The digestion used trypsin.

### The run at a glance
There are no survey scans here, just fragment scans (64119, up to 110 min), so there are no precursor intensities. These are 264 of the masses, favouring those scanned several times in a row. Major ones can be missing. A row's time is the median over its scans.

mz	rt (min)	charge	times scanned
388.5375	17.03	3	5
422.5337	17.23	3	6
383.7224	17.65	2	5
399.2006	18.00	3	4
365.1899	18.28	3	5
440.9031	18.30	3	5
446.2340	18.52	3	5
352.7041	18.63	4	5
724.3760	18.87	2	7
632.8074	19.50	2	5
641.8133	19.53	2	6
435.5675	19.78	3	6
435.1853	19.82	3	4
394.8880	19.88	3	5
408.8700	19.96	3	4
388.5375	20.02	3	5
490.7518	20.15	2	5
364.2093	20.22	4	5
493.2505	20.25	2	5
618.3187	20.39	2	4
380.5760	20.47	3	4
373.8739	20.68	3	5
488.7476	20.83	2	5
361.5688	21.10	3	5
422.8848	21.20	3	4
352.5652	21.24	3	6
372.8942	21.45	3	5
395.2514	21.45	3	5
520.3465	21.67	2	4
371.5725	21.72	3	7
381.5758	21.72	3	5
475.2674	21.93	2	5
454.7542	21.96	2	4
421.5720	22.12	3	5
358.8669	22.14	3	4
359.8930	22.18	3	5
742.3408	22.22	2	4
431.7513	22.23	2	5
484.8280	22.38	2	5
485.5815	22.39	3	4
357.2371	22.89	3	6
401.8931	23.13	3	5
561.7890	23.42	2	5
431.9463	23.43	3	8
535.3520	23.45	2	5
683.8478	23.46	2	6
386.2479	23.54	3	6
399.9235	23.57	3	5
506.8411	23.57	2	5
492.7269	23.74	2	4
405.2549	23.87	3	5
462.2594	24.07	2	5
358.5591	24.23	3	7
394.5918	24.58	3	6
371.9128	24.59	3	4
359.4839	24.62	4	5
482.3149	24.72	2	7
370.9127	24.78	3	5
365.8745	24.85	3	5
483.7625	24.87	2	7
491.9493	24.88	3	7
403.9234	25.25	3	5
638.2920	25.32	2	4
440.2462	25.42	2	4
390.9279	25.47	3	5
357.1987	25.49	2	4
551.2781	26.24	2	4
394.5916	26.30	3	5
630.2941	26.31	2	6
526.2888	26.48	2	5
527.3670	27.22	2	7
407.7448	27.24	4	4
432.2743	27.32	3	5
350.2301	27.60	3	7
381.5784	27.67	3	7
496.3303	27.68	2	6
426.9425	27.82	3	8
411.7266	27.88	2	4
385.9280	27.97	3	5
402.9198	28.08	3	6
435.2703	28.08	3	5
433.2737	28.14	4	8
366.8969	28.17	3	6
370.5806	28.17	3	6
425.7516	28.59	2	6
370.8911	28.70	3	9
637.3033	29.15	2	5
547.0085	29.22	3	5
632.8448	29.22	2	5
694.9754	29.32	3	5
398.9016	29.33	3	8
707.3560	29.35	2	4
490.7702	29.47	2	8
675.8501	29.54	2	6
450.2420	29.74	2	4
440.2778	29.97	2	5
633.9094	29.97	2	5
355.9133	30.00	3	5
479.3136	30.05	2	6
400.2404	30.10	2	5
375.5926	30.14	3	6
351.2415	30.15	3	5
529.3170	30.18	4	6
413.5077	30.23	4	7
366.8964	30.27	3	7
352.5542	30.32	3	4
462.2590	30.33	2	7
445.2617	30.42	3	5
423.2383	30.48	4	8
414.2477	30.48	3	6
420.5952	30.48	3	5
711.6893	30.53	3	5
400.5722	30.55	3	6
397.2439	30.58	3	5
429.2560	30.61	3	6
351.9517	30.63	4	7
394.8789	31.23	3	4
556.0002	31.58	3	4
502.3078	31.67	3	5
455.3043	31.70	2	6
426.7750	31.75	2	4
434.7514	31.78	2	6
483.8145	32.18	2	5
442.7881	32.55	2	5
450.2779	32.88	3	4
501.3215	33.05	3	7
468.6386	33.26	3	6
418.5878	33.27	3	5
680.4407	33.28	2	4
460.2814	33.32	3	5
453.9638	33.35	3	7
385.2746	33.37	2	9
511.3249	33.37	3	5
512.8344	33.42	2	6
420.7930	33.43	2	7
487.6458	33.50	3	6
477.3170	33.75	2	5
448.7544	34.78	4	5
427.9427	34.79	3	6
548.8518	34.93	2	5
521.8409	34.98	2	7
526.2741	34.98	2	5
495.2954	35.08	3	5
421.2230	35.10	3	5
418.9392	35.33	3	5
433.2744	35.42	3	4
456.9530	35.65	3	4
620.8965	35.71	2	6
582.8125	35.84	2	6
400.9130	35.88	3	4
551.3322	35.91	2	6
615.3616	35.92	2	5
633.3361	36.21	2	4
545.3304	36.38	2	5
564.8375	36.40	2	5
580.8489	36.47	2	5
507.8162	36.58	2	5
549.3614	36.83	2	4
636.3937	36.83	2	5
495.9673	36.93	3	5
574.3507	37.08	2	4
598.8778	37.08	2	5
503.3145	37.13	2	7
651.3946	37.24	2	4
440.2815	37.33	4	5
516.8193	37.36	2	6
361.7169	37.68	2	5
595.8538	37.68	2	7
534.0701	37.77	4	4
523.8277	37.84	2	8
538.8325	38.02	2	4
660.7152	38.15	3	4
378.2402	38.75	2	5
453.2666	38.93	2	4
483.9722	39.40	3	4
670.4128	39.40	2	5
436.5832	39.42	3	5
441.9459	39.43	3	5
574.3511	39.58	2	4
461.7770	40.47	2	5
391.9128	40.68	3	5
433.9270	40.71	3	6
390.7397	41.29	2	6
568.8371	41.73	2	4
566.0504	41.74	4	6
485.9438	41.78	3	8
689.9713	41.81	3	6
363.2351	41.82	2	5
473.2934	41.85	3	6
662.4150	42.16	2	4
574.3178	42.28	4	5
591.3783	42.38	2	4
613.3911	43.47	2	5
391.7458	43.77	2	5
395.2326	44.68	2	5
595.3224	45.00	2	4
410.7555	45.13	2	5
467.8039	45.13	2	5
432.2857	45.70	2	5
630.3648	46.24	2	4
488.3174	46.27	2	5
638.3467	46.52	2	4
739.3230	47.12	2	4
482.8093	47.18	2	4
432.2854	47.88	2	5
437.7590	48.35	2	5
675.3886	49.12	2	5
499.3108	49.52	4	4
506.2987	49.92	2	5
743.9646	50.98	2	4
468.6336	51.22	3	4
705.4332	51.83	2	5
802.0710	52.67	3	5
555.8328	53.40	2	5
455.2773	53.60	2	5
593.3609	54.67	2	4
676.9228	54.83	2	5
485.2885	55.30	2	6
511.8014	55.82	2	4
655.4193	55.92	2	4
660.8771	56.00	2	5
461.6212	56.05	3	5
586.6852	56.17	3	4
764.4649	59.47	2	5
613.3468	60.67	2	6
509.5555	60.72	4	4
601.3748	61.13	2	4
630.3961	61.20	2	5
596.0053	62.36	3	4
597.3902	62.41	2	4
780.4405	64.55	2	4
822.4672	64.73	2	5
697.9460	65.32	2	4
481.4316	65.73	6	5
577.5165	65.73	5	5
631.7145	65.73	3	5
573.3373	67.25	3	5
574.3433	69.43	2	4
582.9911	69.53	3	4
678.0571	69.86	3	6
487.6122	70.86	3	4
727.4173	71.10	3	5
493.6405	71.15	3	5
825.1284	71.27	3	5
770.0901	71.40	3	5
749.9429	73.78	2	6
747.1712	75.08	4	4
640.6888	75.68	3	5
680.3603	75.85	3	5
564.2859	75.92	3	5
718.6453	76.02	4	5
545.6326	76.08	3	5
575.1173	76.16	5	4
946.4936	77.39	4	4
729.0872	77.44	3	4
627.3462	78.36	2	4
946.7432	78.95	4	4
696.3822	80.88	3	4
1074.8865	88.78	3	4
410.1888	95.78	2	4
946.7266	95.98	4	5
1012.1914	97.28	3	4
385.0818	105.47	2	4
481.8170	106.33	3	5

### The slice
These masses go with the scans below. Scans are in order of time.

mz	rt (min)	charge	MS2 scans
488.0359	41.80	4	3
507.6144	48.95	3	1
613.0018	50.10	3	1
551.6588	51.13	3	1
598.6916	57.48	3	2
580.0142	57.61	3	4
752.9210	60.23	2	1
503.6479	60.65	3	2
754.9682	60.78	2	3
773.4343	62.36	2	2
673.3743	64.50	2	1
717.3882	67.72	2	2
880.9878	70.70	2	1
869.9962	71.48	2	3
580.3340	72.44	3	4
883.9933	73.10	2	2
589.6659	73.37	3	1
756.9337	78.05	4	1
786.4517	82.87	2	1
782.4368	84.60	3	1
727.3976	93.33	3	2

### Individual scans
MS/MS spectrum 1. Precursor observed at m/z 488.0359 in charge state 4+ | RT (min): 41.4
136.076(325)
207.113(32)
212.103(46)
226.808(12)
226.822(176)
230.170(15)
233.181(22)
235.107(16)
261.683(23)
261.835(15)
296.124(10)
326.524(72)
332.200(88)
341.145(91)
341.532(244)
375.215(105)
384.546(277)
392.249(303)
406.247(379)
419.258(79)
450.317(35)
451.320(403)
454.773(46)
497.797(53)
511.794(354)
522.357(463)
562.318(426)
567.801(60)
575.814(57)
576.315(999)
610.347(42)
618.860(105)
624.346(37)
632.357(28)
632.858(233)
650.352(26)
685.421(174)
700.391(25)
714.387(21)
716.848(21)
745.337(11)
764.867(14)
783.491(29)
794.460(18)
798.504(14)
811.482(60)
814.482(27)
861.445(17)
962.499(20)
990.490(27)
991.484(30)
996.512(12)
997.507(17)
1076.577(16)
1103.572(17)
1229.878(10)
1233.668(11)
Likeliest peptide: [TMTpro]-RVNHPNELYAK[TMTpro] 99%
Fragment annotation:
ion	m/z
imm. Y	136.076
int. YA-28	207.113
int. PN	212.103
int. YA	235.107
y2^2+	261.683
int. PNE	341.145
b6^3+	341.532
b7^3+	384.546
b4^2+	406.247
y1	451.320
b5^2+	454.773
b6^2+	511.794
y2	522.357
b7-17^2+	567.801
b7^2+	576.315
b8-17^2+	624.346
b8^2+	632.858
y3	685.421
b9^2+	714.387
a4	783.491
b4-17	794.460
y4	798.504
b4	811.482

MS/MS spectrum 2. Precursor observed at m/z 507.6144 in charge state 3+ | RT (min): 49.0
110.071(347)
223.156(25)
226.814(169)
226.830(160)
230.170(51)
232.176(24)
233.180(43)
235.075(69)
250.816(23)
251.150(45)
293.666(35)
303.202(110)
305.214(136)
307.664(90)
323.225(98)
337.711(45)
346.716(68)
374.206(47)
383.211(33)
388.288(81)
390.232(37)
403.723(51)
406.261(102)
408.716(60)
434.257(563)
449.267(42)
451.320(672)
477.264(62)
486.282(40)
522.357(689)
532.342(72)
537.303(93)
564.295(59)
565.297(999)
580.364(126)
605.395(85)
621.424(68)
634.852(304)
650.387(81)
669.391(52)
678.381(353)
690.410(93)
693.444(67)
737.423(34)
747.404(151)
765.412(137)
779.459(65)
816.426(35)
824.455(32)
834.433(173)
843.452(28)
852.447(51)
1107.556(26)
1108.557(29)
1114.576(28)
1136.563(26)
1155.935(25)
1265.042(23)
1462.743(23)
Likeliest peptide: [TMTpro]-EMISSM[Oxidation]AK[TMTpro] 99%
Fragment annotation:
ion	m/z
int. SM[Oxidation]	235.075
tag ion	305.214
a1	406.261
b1	434.257
y1	451.320
p-64^3+	486.282
y2	522.357
a2	537.303
b2	565.297
y3-64	605.395
a3	650.387
y3	669.391
b3	678.381
a4	737.423
b4-18	747.404
b4	765.412
y5-64	779.459
a5	824.455
b5-18	834.433
y5	843.452
b5	852.447

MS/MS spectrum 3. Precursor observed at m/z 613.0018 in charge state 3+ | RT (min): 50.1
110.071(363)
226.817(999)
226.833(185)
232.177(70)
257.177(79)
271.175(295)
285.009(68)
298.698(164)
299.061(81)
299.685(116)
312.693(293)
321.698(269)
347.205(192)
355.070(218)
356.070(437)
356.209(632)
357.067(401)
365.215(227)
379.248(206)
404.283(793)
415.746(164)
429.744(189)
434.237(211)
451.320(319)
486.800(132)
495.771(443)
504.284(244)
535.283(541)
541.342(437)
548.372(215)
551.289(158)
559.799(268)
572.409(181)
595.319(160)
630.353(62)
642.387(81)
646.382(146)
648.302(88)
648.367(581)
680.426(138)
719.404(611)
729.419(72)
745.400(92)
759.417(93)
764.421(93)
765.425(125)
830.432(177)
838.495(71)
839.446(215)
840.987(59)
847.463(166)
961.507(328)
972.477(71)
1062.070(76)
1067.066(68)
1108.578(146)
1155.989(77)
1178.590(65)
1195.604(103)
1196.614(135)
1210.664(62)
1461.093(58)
Likeliest peptide: [TMTpro]-VHTSFNQALTTTGR 99%
Fragment annotation:
ion	m/z
imm. H	110.071
b2^2+	271.175
b3-18^2+	312.693
b3^2+	321.698
b4-18^2+	356.209
b4^2+	365.215
b1	404.283
b5-18^2+	429.744
y4	434.237
b6^2+	495.771
y5	535.283
b2	541.342
b7-17^2+	551.289
b7^2+	559.799
b8^2+	595.319
y6-18	630.353
b3	642.387
y6	648.367
y7	719.404
b4	729.419
y8-17	830.432
y8	847.463
y9	961.507
y10	1108.578
y11-17	1178.590
y11	1195.604
y11 M+1	1196.614

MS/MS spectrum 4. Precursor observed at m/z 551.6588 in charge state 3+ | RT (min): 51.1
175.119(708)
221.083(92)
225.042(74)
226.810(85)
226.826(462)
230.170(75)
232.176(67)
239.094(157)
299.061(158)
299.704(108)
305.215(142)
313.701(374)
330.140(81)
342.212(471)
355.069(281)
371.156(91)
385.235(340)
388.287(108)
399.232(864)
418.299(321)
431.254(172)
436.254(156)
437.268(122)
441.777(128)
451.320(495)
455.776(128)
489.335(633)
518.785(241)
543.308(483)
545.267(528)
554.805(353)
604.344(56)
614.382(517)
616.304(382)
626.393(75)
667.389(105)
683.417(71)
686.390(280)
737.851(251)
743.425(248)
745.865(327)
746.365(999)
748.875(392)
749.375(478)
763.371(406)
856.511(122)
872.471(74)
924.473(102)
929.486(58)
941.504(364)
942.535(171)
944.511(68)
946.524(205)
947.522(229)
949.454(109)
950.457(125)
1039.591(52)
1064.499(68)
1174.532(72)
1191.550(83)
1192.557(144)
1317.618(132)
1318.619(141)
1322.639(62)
Likeliest peptide: [TMTpro]-LAHGNLEYK[TMTpro] 99%
Fragment annotation:
ion	m/z
tag ion	305.215
b3^2+	313.701
b4^2+	342.212
b5^2+	399.232
b1	418.299
y1	451.320
b6^2+	455.776
b2	489.335
y2	614.382
b3	626.393
b4	683.417
y3	743.425
y4	856.511
b7	1039.591

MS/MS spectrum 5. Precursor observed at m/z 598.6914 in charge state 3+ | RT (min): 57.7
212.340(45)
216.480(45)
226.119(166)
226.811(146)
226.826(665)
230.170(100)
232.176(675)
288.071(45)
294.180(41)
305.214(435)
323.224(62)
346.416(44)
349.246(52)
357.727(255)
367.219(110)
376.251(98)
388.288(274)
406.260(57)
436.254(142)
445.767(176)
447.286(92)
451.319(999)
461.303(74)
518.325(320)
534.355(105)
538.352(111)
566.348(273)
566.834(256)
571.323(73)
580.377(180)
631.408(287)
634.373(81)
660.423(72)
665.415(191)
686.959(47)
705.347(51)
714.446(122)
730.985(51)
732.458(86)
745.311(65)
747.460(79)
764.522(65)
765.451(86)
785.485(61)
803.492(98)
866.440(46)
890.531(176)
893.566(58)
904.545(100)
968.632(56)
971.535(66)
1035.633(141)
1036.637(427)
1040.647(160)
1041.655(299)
Likeliest peptide: [TMTpro]-AAALTATPQVDK[TMTpro] 99%
Fragment annotation:
ion	m/z
tag ion	305.214
b1	376.251
y5^2+	445.767
b2	447.286
y1	451.319
b3	518.325
y2	566.348
b4	631.408
y3	665.415
b5-18	714.446
b5	732.458
b6-18	785.485
b6	803.492
y5	890.531
b7	904.545

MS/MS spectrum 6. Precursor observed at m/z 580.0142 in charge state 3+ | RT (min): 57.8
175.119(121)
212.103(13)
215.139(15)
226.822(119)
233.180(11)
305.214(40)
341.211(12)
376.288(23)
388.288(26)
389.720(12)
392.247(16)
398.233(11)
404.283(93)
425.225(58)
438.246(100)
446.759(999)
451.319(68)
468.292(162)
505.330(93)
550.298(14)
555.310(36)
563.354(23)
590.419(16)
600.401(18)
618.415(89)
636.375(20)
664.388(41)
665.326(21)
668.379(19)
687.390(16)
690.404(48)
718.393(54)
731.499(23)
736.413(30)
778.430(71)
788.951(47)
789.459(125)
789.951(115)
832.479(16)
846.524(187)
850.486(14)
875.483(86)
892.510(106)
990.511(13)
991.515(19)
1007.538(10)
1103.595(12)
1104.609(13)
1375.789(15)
Likeliest peptide: [TMTpro]-VTIIDPNGRPPVR 99%
Fragment annotation:
ion	m/z
y1	175.119
int. PN	212.103
int. TI	215.139
tag ion	305.214
y6^2+	341.211
a1	376.288
y7-17^2+	389.720
y7^2+	398.233
b1	404.283
int. PNGR	425.225
y8-17^2+	438.246
y8^2+	446.759
y4	468.292
b2	505.330
a3	590.419
b3-18	600.401
b3	618.415
y6-17	664.388
b4	731.499
y7-17	778.430
b5	846.524
y8-17	875.483
y8	892.510
y9-17	990.511
y9	1007.538
y10-17	1103.595

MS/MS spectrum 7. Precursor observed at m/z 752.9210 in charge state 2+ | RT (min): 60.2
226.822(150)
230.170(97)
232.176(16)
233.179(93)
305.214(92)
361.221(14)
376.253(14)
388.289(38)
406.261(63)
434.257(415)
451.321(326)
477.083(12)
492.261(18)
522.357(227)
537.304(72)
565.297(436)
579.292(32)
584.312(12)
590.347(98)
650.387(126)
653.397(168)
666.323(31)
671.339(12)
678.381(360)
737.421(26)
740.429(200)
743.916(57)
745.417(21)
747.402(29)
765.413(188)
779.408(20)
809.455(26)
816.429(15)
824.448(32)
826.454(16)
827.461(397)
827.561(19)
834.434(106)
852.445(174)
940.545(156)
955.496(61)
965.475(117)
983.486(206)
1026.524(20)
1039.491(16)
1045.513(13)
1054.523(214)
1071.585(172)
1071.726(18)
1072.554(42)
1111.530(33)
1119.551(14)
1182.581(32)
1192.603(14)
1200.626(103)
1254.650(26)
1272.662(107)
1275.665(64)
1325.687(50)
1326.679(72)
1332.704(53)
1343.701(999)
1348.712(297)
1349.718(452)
Against scan 2, this peptide measures about 15.99 Da lighter. Recurring here: scan 2's b1, b2, b3, b4, b5, y1 and y2. Moved by the same mass: scan 2's y3 to 653.397, y5 to 827.461.
Likeliest peptide: [TMTpro]-EMISSMAK[TMTpro] 99%
Fragment annotation:
ion	m/z
tag ion	305.214
a1	406.261
b1	434.257
y1	451.321
y2	522.357
a2	537.304
b2	565.297
a3	650.387
y3	653.397
b3	678.381
a4	737.421
y4	740.429
p-18^2+	743.916
b4-18	747.402
b4	765.413
y5-18	809.455
a5	824.448
y5	827.461
b5-18	834.434
b5	852.445
y6	940.545
a6	955.496
b6-18	965.475
b6	983.486
a7	1026.524
b7	1054.523
y7	1071.585

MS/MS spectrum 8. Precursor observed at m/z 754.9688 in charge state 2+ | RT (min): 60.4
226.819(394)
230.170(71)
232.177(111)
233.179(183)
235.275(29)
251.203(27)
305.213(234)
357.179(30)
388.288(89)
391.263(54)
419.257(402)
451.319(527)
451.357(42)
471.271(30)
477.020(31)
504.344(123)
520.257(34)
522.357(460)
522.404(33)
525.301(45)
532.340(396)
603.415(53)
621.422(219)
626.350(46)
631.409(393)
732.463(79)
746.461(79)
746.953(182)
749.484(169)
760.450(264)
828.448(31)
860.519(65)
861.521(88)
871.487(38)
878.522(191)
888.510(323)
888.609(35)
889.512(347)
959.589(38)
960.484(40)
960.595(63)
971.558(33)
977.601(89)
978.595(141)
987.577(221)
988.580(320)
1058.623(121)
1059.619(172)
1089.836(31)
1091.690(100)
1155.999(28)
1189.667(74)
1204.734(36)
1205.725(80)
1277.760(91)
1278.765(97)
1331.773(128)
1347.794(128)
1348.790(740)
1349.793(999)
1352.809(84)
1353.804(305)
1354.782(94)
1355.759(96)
Likeliest peptide: [TMTpro]-NLVQ[Deamidated]QVAK[TMTpro] 99%
Fragment annotation:
ion	m/z
tag ion	305.213
int. VQ[Deamidated]Q	357.179
a1	391.263
b1	419.257
y1	451.319
a2	504.344
y2	522.357
b2	532.340
a3	603.415
y3	621.422
b3	631.409
y4-17	732.463
p-17^2+	746.461
y4	749.484
b4	760.450
a5	860.519
b5-17	871.487
y5	878.522
b5	888.510
b5 M+1	889.512
a6	959.589
y6	977.601
b6	987.577
b7	1058.623

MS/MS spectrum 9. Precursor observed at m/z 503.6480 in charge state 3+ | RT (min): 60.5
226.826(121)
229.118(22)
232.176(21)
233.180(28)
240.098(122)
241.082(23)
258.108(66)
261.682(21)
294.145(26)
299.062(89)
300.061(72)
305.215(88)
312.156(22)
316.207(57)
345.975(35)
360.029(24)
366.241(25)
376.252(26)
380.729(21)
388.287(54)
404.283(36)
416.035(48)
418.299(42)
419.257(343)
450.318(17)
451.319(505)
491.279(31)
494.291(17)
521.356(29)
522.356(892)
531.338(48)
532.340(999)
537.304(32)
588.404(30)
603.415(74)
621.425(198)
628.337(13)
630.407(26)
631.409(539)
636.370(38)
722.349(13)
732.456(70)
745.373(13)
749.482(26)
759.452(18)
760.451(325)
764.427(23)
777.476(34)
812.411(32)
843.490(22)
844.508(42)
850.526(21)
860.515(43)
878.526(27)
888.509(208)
Same neutral mass as scan 8, in a different charge state and at about the same time. Recurring here: scan 8's b3, b4, b5, y1, y2, y3, y4 and y5.
Likeliest peptide: [TMTpro]-NLVQ[Deamidated]QVAK[TMTpro] 99%
Fragment annotation:
ion	m/z
int. VQ[Deamidated]	229.118
int. Q[Deamidated]Q	258.108
y2^2+	261.682
tag ion	305.215
b1	419.257
y1	451.319
y2	522.356
b2	532.340
a3	603.415
y3	621.425
b3	631.409
y4-17	732.456
y4	749.482
b4	760.451
a5	860.515
y5	878.526
b5	888.509

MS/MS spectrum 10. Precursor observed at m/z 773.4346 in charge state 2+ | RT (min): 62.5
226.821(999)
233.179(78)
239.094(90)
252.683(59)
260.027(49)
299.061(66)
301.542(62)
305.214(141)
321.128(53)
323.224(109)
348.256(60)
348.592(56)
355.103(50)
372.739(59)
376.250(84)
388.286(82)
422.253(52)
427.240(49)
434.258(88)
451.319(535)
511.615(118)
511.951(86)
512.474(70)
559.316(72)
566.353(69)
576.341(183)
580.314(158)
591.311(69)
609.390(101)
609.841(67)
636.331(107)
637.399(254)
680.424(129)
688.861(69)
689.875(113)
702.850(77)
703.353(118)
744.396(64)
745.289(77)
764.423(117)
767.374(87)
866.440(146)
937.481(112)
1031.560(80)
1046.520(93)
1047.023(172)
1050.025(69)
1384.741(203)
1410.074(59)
Likeliest peptide: [TMTpro]-AMEMVAASK[TMTpro] 99%
Fragment annotation:
ion	m/z
tag ion	305.214
a1	348.256
b1	376.250
y1	451.319
y3	609.390
b3	636.331
y4	680.424
p-18^2+	764.423
b4	767.374
b5	866.440
b6	937.481

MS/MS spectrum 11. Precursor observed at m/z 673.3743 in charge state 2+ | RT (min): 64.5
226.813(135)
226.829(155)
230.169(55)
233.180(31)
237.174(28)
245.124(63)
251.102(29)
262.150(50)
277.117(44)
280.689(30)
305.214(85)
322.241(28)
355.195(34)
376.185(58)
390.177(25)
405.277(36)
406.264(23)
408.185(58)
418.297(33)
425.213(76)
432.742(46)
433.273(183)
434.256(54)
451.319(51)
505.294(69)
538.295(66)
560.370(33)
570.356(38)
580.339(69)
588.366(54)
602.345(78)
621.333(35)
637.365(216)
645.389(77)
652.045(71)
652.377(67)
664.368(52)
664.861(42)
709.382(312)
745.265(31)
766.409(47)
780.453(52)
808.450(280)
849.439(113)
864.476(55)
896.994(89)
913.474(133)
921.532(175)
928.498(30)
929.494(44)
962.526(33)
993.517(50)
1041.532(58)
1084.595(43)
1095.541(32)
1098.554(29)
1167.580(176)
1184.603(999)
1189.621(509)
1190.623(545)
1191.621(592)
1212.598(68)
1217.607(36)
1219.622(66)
Likeliest peptide: [TMTpro]-QFEVLYSR 99%
Fragment annotation:
ion	m/z
y2-17	245.124
y2	262.150
tag ion	305.214
int. FEV	376.185
a1	405.277
y3-17	408.185
y3	425.213
b1	433.273
y4	538.295
b2	580.339
y5	637.365
p-18^2+	664.368
p-17^2+	664.861
b3	709.382
y6	766.409
a4	780.453
b4	808.450
y7	913.474
b5	921.532
b6	1084.595

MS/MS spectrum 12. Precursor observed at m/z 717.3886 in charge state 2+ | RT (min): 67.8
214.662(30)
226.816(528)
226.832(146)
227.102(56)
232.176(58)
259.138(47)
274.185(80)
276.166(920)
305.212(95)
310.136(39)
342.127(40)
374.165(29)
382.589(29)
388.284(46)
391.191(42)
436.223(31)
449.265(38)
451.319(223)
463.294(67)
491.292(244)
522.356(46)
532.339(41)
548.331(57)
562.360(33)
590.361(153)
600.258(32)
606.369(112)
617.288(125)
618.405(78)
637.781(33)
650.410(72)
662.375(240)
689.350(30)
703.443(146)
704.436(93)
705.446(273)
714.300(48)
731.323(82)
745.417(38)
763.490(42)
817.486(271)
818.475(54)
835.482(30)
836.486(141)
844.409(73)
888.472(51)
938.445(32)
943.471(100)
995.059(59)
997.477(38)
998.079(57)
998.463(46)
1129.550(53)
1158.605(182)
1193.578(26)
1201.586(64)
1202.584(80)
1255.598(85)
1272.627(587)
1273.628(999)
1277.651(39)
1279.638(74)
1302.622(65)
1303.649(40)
Likeliest peptide: [TMTpro]-WVLNPEDTR 99%
Fragment annotation:
ion	m/z
y2-17	259.138
y2	276.166
tag ion	305.212
int. PED	342.127
y3-17	374.165
y3	391.191
a1	463.294
b1	491.292
a2	562.360
b2	590.361
y5-17	600.258
y5	617.288
b3	703.443
y6-17	714.300
y6	731.323
b4	817.486
y7	844.409
y8	943.471
b7	1158.605

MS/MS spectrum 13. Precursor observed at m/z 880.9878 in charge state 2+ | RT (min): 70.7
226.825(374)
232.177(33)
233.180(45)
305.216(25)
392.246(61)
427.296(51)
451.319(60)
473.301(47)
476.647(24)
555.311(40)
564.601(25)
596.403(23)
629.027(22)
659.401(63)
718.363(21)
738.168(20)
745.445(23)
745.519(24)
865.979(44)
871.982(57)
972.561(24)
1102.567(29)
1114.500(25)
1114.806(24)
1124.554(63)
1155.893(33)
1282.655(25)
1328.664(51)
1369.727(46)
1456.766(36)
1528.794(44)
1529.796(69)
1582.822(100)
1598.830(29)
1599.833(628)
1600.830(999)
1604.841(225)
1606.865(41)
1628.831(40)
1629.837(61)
Likeliest peptide: [TMTpro]-SYYALAESVK[TMTpro] + a sodium ion in place of a proton (+21.982 Da) (site open) 40% or something unlisted 60%
Fragment annotation:
ion	m/z
tag ion	305.216
b1	392.246
y1	451.319
b2	555.311
p-18^2+	871.982
y6	972.561
b7	1124.554
y9	1369.727

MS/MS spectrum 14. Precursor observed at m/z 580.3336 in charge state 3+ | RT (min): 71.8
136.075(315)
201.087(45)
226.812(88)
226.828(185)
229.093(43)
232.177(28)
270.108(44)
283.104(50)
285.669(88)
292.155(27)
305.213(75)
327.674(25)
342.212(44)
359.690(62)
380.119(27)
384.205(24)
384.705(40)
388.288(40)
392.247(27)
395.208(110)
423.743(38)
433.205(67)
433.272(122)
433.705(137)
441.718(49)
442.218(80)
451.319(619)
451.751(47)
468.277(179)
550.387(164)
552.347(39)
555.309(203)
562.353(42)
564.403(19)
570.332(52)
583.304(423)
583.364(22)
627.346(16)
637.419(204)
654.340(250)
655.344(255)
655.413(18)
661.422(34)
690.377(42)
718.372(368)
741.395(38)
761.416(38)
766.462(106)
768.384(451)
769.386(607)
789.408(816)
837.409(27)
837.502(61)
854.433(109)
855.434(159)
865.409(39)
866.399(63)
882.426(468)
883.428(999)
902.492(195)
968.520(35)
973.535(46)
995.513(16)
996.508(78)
Likeliest peptide: [TMTpro]-SYYALAESVK[TMTpro] 99%
Fragment annotation:
ion	m/z
imm. Y	136.075
tag ion	305.213
b1	392.247
y1	451.319
y2	550.387
b2	555.309
y3	637.419
a3	690.377
b3	718.372
a4	761.416
y4	766.462
b4	789.408
y5	837.502
b5	902.492
b6	973.535

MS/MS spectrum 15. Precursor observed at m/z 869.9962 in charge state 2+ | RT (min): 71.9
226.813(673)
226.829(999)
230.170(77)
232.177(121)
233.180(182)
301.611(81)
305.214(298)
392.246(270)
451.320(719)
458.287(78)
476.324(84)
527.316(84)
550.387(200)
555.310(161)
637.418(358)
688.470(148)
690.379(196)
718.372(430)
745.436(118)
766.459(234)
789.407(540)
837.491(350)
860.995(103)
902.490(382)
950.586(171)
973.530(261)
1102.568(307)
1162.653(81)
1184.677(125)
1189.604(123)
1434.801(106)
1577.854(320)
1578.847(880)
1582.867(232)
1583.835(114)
The same neutral mass as scan 14, at another charge and at about the same time. Recurring here: scan 14's b4, b5, b6, y1, y2, y3, y4 and y5.
Likeliest peptide: [TMTpro]-SYYALAESVK[TMTpro] 99%
Fragment annotation:
ion	m/z
tag ion	305.214
b1	392.246
y1	451.320
a2	527.316
y2	550.387
b2	555.310
y3	637.418
a3	690.379
b3	718.372
y4	766.459
b4	789.407
y5	837.491
p-18^2+	860.995
b5	902.490
y6	950.586
b6	973.530
b7	1102.568
y8	1184.677
b8	1189.604

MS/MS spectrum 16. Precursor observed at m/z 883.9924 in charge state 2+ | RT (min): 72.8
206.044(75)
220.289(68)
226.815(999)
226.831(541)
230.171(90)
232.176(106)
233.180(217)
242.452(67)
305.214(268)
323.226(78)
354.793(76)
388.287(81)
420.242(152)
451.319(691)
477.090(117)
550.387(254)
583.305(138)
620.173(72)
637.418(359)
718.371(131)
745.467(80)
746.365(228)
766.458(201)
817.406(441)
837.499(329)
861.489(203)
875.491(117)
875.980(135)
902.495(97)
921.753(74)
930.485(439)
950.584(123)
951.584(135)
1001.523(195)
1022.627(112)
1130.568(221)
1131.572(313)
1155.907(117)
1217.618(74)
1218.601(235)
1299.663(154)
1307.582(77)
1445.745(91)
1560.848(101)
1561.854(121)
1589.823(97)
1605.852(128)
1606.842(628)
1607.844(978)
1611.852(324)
Against scan 14, the neutral mass is about 27.99 Da heavier. The peaks in common include that scan's y1, y2, y3, y4 and y5. Shifted by that mass: that scan's b1 to 420.242, b2 to 583.305, b3 to 746.365, b4 to 817.406, b5 to 930.485.
Likeliest peptide: [TMTpro]-S[Formyl]YYALAESVK[TMTpro] 90%
Fragment annotation:
ion	m/z
tag ion	305.214
b1	420.242
y1	451.319
y2	550.387
b2	583.305
y3	637.418
a3	718.371
b3	746.365
y4	766.458
b4	817.406
y5	837.499
p-17^2+	875.491
a5	902.495
b5	930.485
y6	950.584
y6 M+1	951.584
b6	1001.523
b7	1130.568

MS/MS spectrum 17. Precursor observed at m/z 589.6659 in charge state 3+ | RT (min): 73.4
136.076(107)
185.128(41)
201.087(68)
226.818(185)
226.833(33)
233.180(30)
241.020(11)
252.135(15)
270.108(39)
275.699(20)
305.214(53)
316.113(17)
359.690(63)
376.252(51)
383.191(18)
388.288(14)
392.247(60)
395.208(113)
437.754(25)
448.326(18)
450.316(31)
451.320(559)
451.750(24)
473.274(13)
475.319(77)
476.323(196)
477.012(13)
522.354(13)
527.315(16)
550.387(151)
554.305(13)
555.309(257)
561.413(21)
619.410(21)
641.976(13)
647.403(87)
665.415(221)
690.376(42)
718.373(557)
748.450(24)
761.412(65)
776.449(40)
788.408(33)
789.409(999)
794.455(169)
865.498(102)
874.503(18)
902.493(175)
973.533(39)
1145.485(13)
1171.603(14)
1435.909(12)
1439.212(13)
Compared with scan 14, the neutral mass is about 28.00 Da heavier. Shared peaks include scan 14's b1, b2, b3, b4, b5, b6, y1 and y2. Moved by the same mass: scan 14's y3 to 665.415, y4 to 794.455, y5 to 865.498.
Likeliest peptide: [TMTpro]-SYYALAES[Formyl]VK[TMTpro] 90%
Fragment annotation:
ion	m/z
imm. Y	136.076
int. AL	185.128
int. AE	201.087
y2^2+	275.699
tag ion	305.214
int. AES[Formyl]	316.113
b1	392.247
y1	451.320
a2	527.315
y2	550.387
b2	555.309
y3-18	647.403
y3	665.415
a3	690.376
b3	718.373
a4	761.412
y4-18	776.449
b4	789.409
y4	794.455
y5	865.498
a5	874.503
b5	902.493
b6	973.533

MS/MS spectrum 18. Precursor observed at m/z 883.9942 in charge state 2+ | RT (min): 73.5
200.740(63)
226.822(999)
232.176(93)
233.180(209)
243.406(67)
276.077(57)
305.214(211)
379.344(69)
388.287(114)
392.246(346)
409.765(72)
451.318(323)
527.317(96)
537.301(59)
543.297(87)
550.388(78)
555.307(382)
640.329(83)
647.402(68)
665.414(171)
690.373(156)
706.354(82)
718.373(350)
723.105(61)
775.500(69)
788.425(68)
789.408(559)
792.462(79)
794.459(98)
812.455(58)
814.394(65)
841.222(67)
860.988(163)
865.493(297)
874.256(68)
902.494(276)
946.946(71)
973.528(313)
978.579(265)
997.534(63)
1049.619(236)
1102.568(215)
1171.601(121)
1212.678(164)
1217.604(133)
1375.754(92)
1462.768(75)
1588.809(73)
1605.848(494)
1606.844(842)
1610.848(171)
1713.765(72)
Same neutral mass as scan 17, in a different charge state and at about the same time. Recurring here: scan 17's b4, b5, b6, y1, y2, y3, y4 and y5.
Likeliest peptide: [TMTpro]-SYYALAES[Formyl]VK[TMTpro] 90%
Fragment annotation:
ion	m/z
tag ion	305.214
b1	392.246
y1	451.318
a2	527.317
b2-18	537.301
y2	550.388
b2	555.307
y3-18	647.402
y3	665.414
a3	690.373
b3	718.373
b4	789.408
y4	794.459
y5	865.493
b5	902.494
b6	973.528
y6	978.579
y7	1049.619
b7	1102.568
y8	1212.678
b8	1217.604
y9	1375.754

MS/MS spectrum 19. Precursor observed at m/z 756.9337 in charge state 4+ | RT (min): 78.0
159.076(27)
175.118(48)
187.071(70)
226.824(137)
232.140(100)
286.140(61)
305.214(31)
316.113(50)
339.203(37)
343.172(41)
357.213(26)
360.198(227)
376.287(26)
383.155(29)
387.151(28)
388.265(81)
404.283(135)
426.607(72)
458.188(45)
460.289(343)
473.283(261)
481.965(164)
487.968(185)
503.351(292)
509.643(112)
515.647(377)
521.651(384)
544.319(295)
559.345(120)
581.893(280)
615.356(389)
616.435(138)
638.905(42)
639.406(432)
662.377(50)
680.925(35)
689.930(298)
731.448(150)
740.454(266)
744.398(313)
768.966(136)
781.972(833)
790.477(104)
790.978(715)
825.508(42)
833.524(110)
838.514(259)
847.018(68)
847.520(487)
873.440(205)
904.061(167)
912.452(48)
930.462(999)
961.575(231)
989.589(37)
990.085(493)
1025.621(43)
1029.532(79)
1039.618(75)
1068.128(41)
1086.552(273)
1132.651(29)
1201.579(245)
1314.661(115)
Likeliest peptide: [TMTpro]-VVINK[TMTpro]DTTTIIDGVGEESAIQGR isolated at M+1 90%
Fragment annotation:
ion	m/z
int. SA	159.076
y1	175.118
int. GE	187.071
y2	232.140
int. IDG	286.140
tag ion	305.214
int. GEE	316.113
y3-17	343.172
y3	360.198
a1	376.287
b1	404.283
y4	473.283
b2	503.351
y5	544.319
b5^2+	581.893
b3	616.435
b6^2+	639.406
int. NK[TMTpro]D	662.377
b7-18^2+	680.925
b7^2+	689.930
b8-18^2+	731.448
b8^2+	740.454
b9-18^2+	781.972
b9^2+	790.978
b10-18^2+	838.514
b10^2+	847.520
b11^2+	904.061
b12^2+	961.575
b13^2+	990.085
b14^2+	1039.618
b15^2+	1068.128
b16^2+	1132.651

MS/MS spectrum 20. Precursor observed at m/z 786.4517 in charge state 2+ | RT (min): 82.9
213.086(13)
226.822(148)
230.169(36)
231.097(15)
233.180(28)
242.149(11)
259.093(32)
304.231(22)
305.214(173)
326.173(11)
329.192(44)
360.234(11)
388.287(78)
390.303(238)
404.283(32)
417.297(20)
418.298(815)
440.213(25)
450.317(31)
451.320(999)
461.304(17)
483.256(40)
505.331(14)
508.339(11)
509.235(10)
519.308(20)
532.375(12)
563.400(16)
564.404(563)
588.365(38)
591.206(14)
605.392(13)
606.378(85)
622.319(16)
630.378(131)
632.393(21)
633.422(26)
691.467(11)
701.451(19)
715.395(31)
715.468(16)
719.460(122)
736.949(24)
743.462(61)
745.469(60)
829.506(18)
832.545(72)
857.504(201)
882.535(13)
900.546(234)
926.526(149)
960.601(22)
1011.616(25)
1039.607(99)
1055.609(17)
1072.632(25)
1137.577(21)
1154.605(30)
Likeliest peptide: [TMTpro]-LPDLNC[Trioxidation]LK[TMTpro] 90%
Fragment annotation:
ion	m/z
int. PD	213.086
tag ion	305.214
int. PDL	326.173
a1	390.303
b1	418.298
int. PDLN	440.213
y1	451.320
y2	564.404
int. PDLNC[Trioxidation]	591.206
b3	630.378
y3	715.395
a4	715.468
b4	743.462
a5	829.506
b5	857.504
y7-17	1137.577
y7	1154.605

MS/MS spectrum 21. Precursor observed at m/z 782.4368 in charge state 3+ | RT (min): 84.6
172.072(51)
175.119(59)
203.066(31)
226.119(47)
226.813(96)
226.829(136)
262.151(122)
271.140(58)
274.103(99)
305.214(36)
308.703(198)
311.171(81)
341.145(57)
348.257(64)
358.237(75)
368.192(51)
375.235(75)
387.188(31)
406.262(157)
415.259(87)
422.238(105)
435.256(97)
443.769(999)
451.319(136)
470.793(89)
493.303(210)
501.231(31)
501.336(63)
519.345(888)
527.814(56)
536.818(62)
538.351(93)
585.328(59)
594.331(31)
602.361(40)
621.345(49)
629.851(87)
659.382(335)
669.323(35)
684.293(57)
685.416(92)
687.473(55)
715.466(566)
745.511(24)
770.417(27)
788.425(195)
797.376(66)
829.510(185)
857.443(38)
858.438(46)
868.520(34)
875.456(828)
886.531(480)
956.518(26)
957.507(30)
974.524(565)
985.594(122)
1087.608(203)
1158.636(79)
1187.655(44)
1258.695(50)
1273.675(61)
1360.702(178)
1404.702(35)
Likeliest peptide: [TMTpro]-TLPVNGVSDALVSEGNLLSR 99%
Fragment annotation:
ion	m/z
int. NG	172.072
y1	175.119
int. SD	203.066
y2	262.151
int. VNG	271.140
int. SDA	274.103
tag ion	305.214
int. PVN	311.171
int. PVNG	368.192
y3	375.235
int. SDAL	387.188
b1	406.262
b2-18	501.336
b2	519.345
y5	602.361
y6	659.382
a4	687.473
b4	715.466
y7-18	770.417
y7	788.425
b5	829.510
y8-18	857.443
y8-17	858.438
b6-18	868.520
y8	875.456
b6	886.531
y9-18	956.518
y9-17	957.507
y9	974.524
b7	985.594
y10	1087.608
y11	1158.636
b9	1187.655
b10	1258.695
y12	1273.675
y13	1360.702

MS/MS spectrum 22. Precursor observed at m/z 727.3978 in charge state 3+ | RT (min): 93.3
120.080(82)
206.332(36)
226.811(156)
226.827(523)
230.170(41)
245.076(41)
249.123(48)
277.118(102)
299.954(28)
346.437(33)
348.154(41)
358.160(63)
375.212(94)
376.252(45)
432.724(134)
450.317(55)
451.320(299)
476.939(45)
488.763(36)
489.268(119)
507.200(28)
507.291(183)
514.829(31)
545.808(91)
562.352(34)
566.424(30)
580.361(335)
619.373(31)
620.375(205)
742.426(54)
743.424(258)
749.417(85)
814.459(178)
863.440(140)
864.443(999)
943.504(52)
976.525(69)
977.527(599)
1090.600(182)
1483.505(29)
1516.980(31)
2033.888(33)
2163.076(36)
Likeliest peptide: [TMTpro]-AMIEDLIFEAYEK[TMTpro] 99%
Fragment annotation:
ion	m/z
imm. F	120.080
int. ED	245.076
int. FE-28	249.123
int. FE	277.118
int. FEA	348.154
int. IED	358.160
b1	376.252
y1	451.320
int. DLIF	489.268
b2	507.291
y2-18	562.352
y2	580.361
b3	620.375
y3	743.424
b4	749.417
y4	814.459
b5	864.443
y5	943.504
b6	977.527

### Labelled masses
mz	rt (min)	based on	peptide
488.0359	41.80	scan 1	[TMTpro]-RVNHPNELYAK[TMTpro]
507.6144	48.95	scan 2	[TMTpro]-EMISSM[Oxidation]AK[TMTpro]
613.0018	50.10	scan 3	[TMTpro]-VHTSFNQALTTTGR
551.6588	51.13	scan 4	[TMTpro]-LAHGNLEYK[TMTpro]
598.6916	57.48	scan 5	[TMTpro]-AAALTATPQVDK[TMTpro]
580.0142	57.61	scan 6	[TMTpro]-VTIIDPNGRPPVR
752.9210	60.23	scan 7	[TMTpro]-EMISSMAK[TMTpro]
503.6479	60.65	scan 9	[TMTpro]-NLVQ[Deamidated]QVAK[TMTpro]
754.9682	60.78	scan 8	[TMTpro]-NLVQ[Deamidated]QVAK[TMTpro]
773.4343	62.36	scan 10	[TMTpro]-AMEMVAASK[TMTpro]
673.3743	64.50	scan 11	[TMTpro]-QFEVLYSR
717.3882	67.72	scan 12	[TMTpro]-WVLNPEDTR
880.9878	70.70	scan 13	[TMTpro]-SYYALAESVK[TMTpro] + a sodium ion in place of a proton (+21.982 Da) (site open) (only a guess)
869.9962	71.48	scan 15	[TMTpro]-SYYALAESVK[TMTpro]
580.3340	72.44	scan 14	[TMTpro]-SYYALAESVK[TMTpro]
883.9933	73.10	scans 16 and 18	[TMTpro]-SYYALAES[Formyl]VK[TMTpro]
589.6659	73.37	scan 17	[TMTpro]-SYYALAES[Formyl]VK[TMTpro]
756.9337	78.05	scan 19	[TMTpro]-VVINK[TMTpro]DTTTIIDGVGEESAIQGR isolated at M+1
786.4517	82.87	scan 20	[TMTpro]-LPDLNC[Trioxidation]LK[TMTpro]
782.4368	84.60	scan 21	[TMTpro]-TLPVNGVSDALVSEGNLLSR
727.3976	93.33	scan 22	[TMTpro]-AMIEDLIFEAYEK[TMTpro]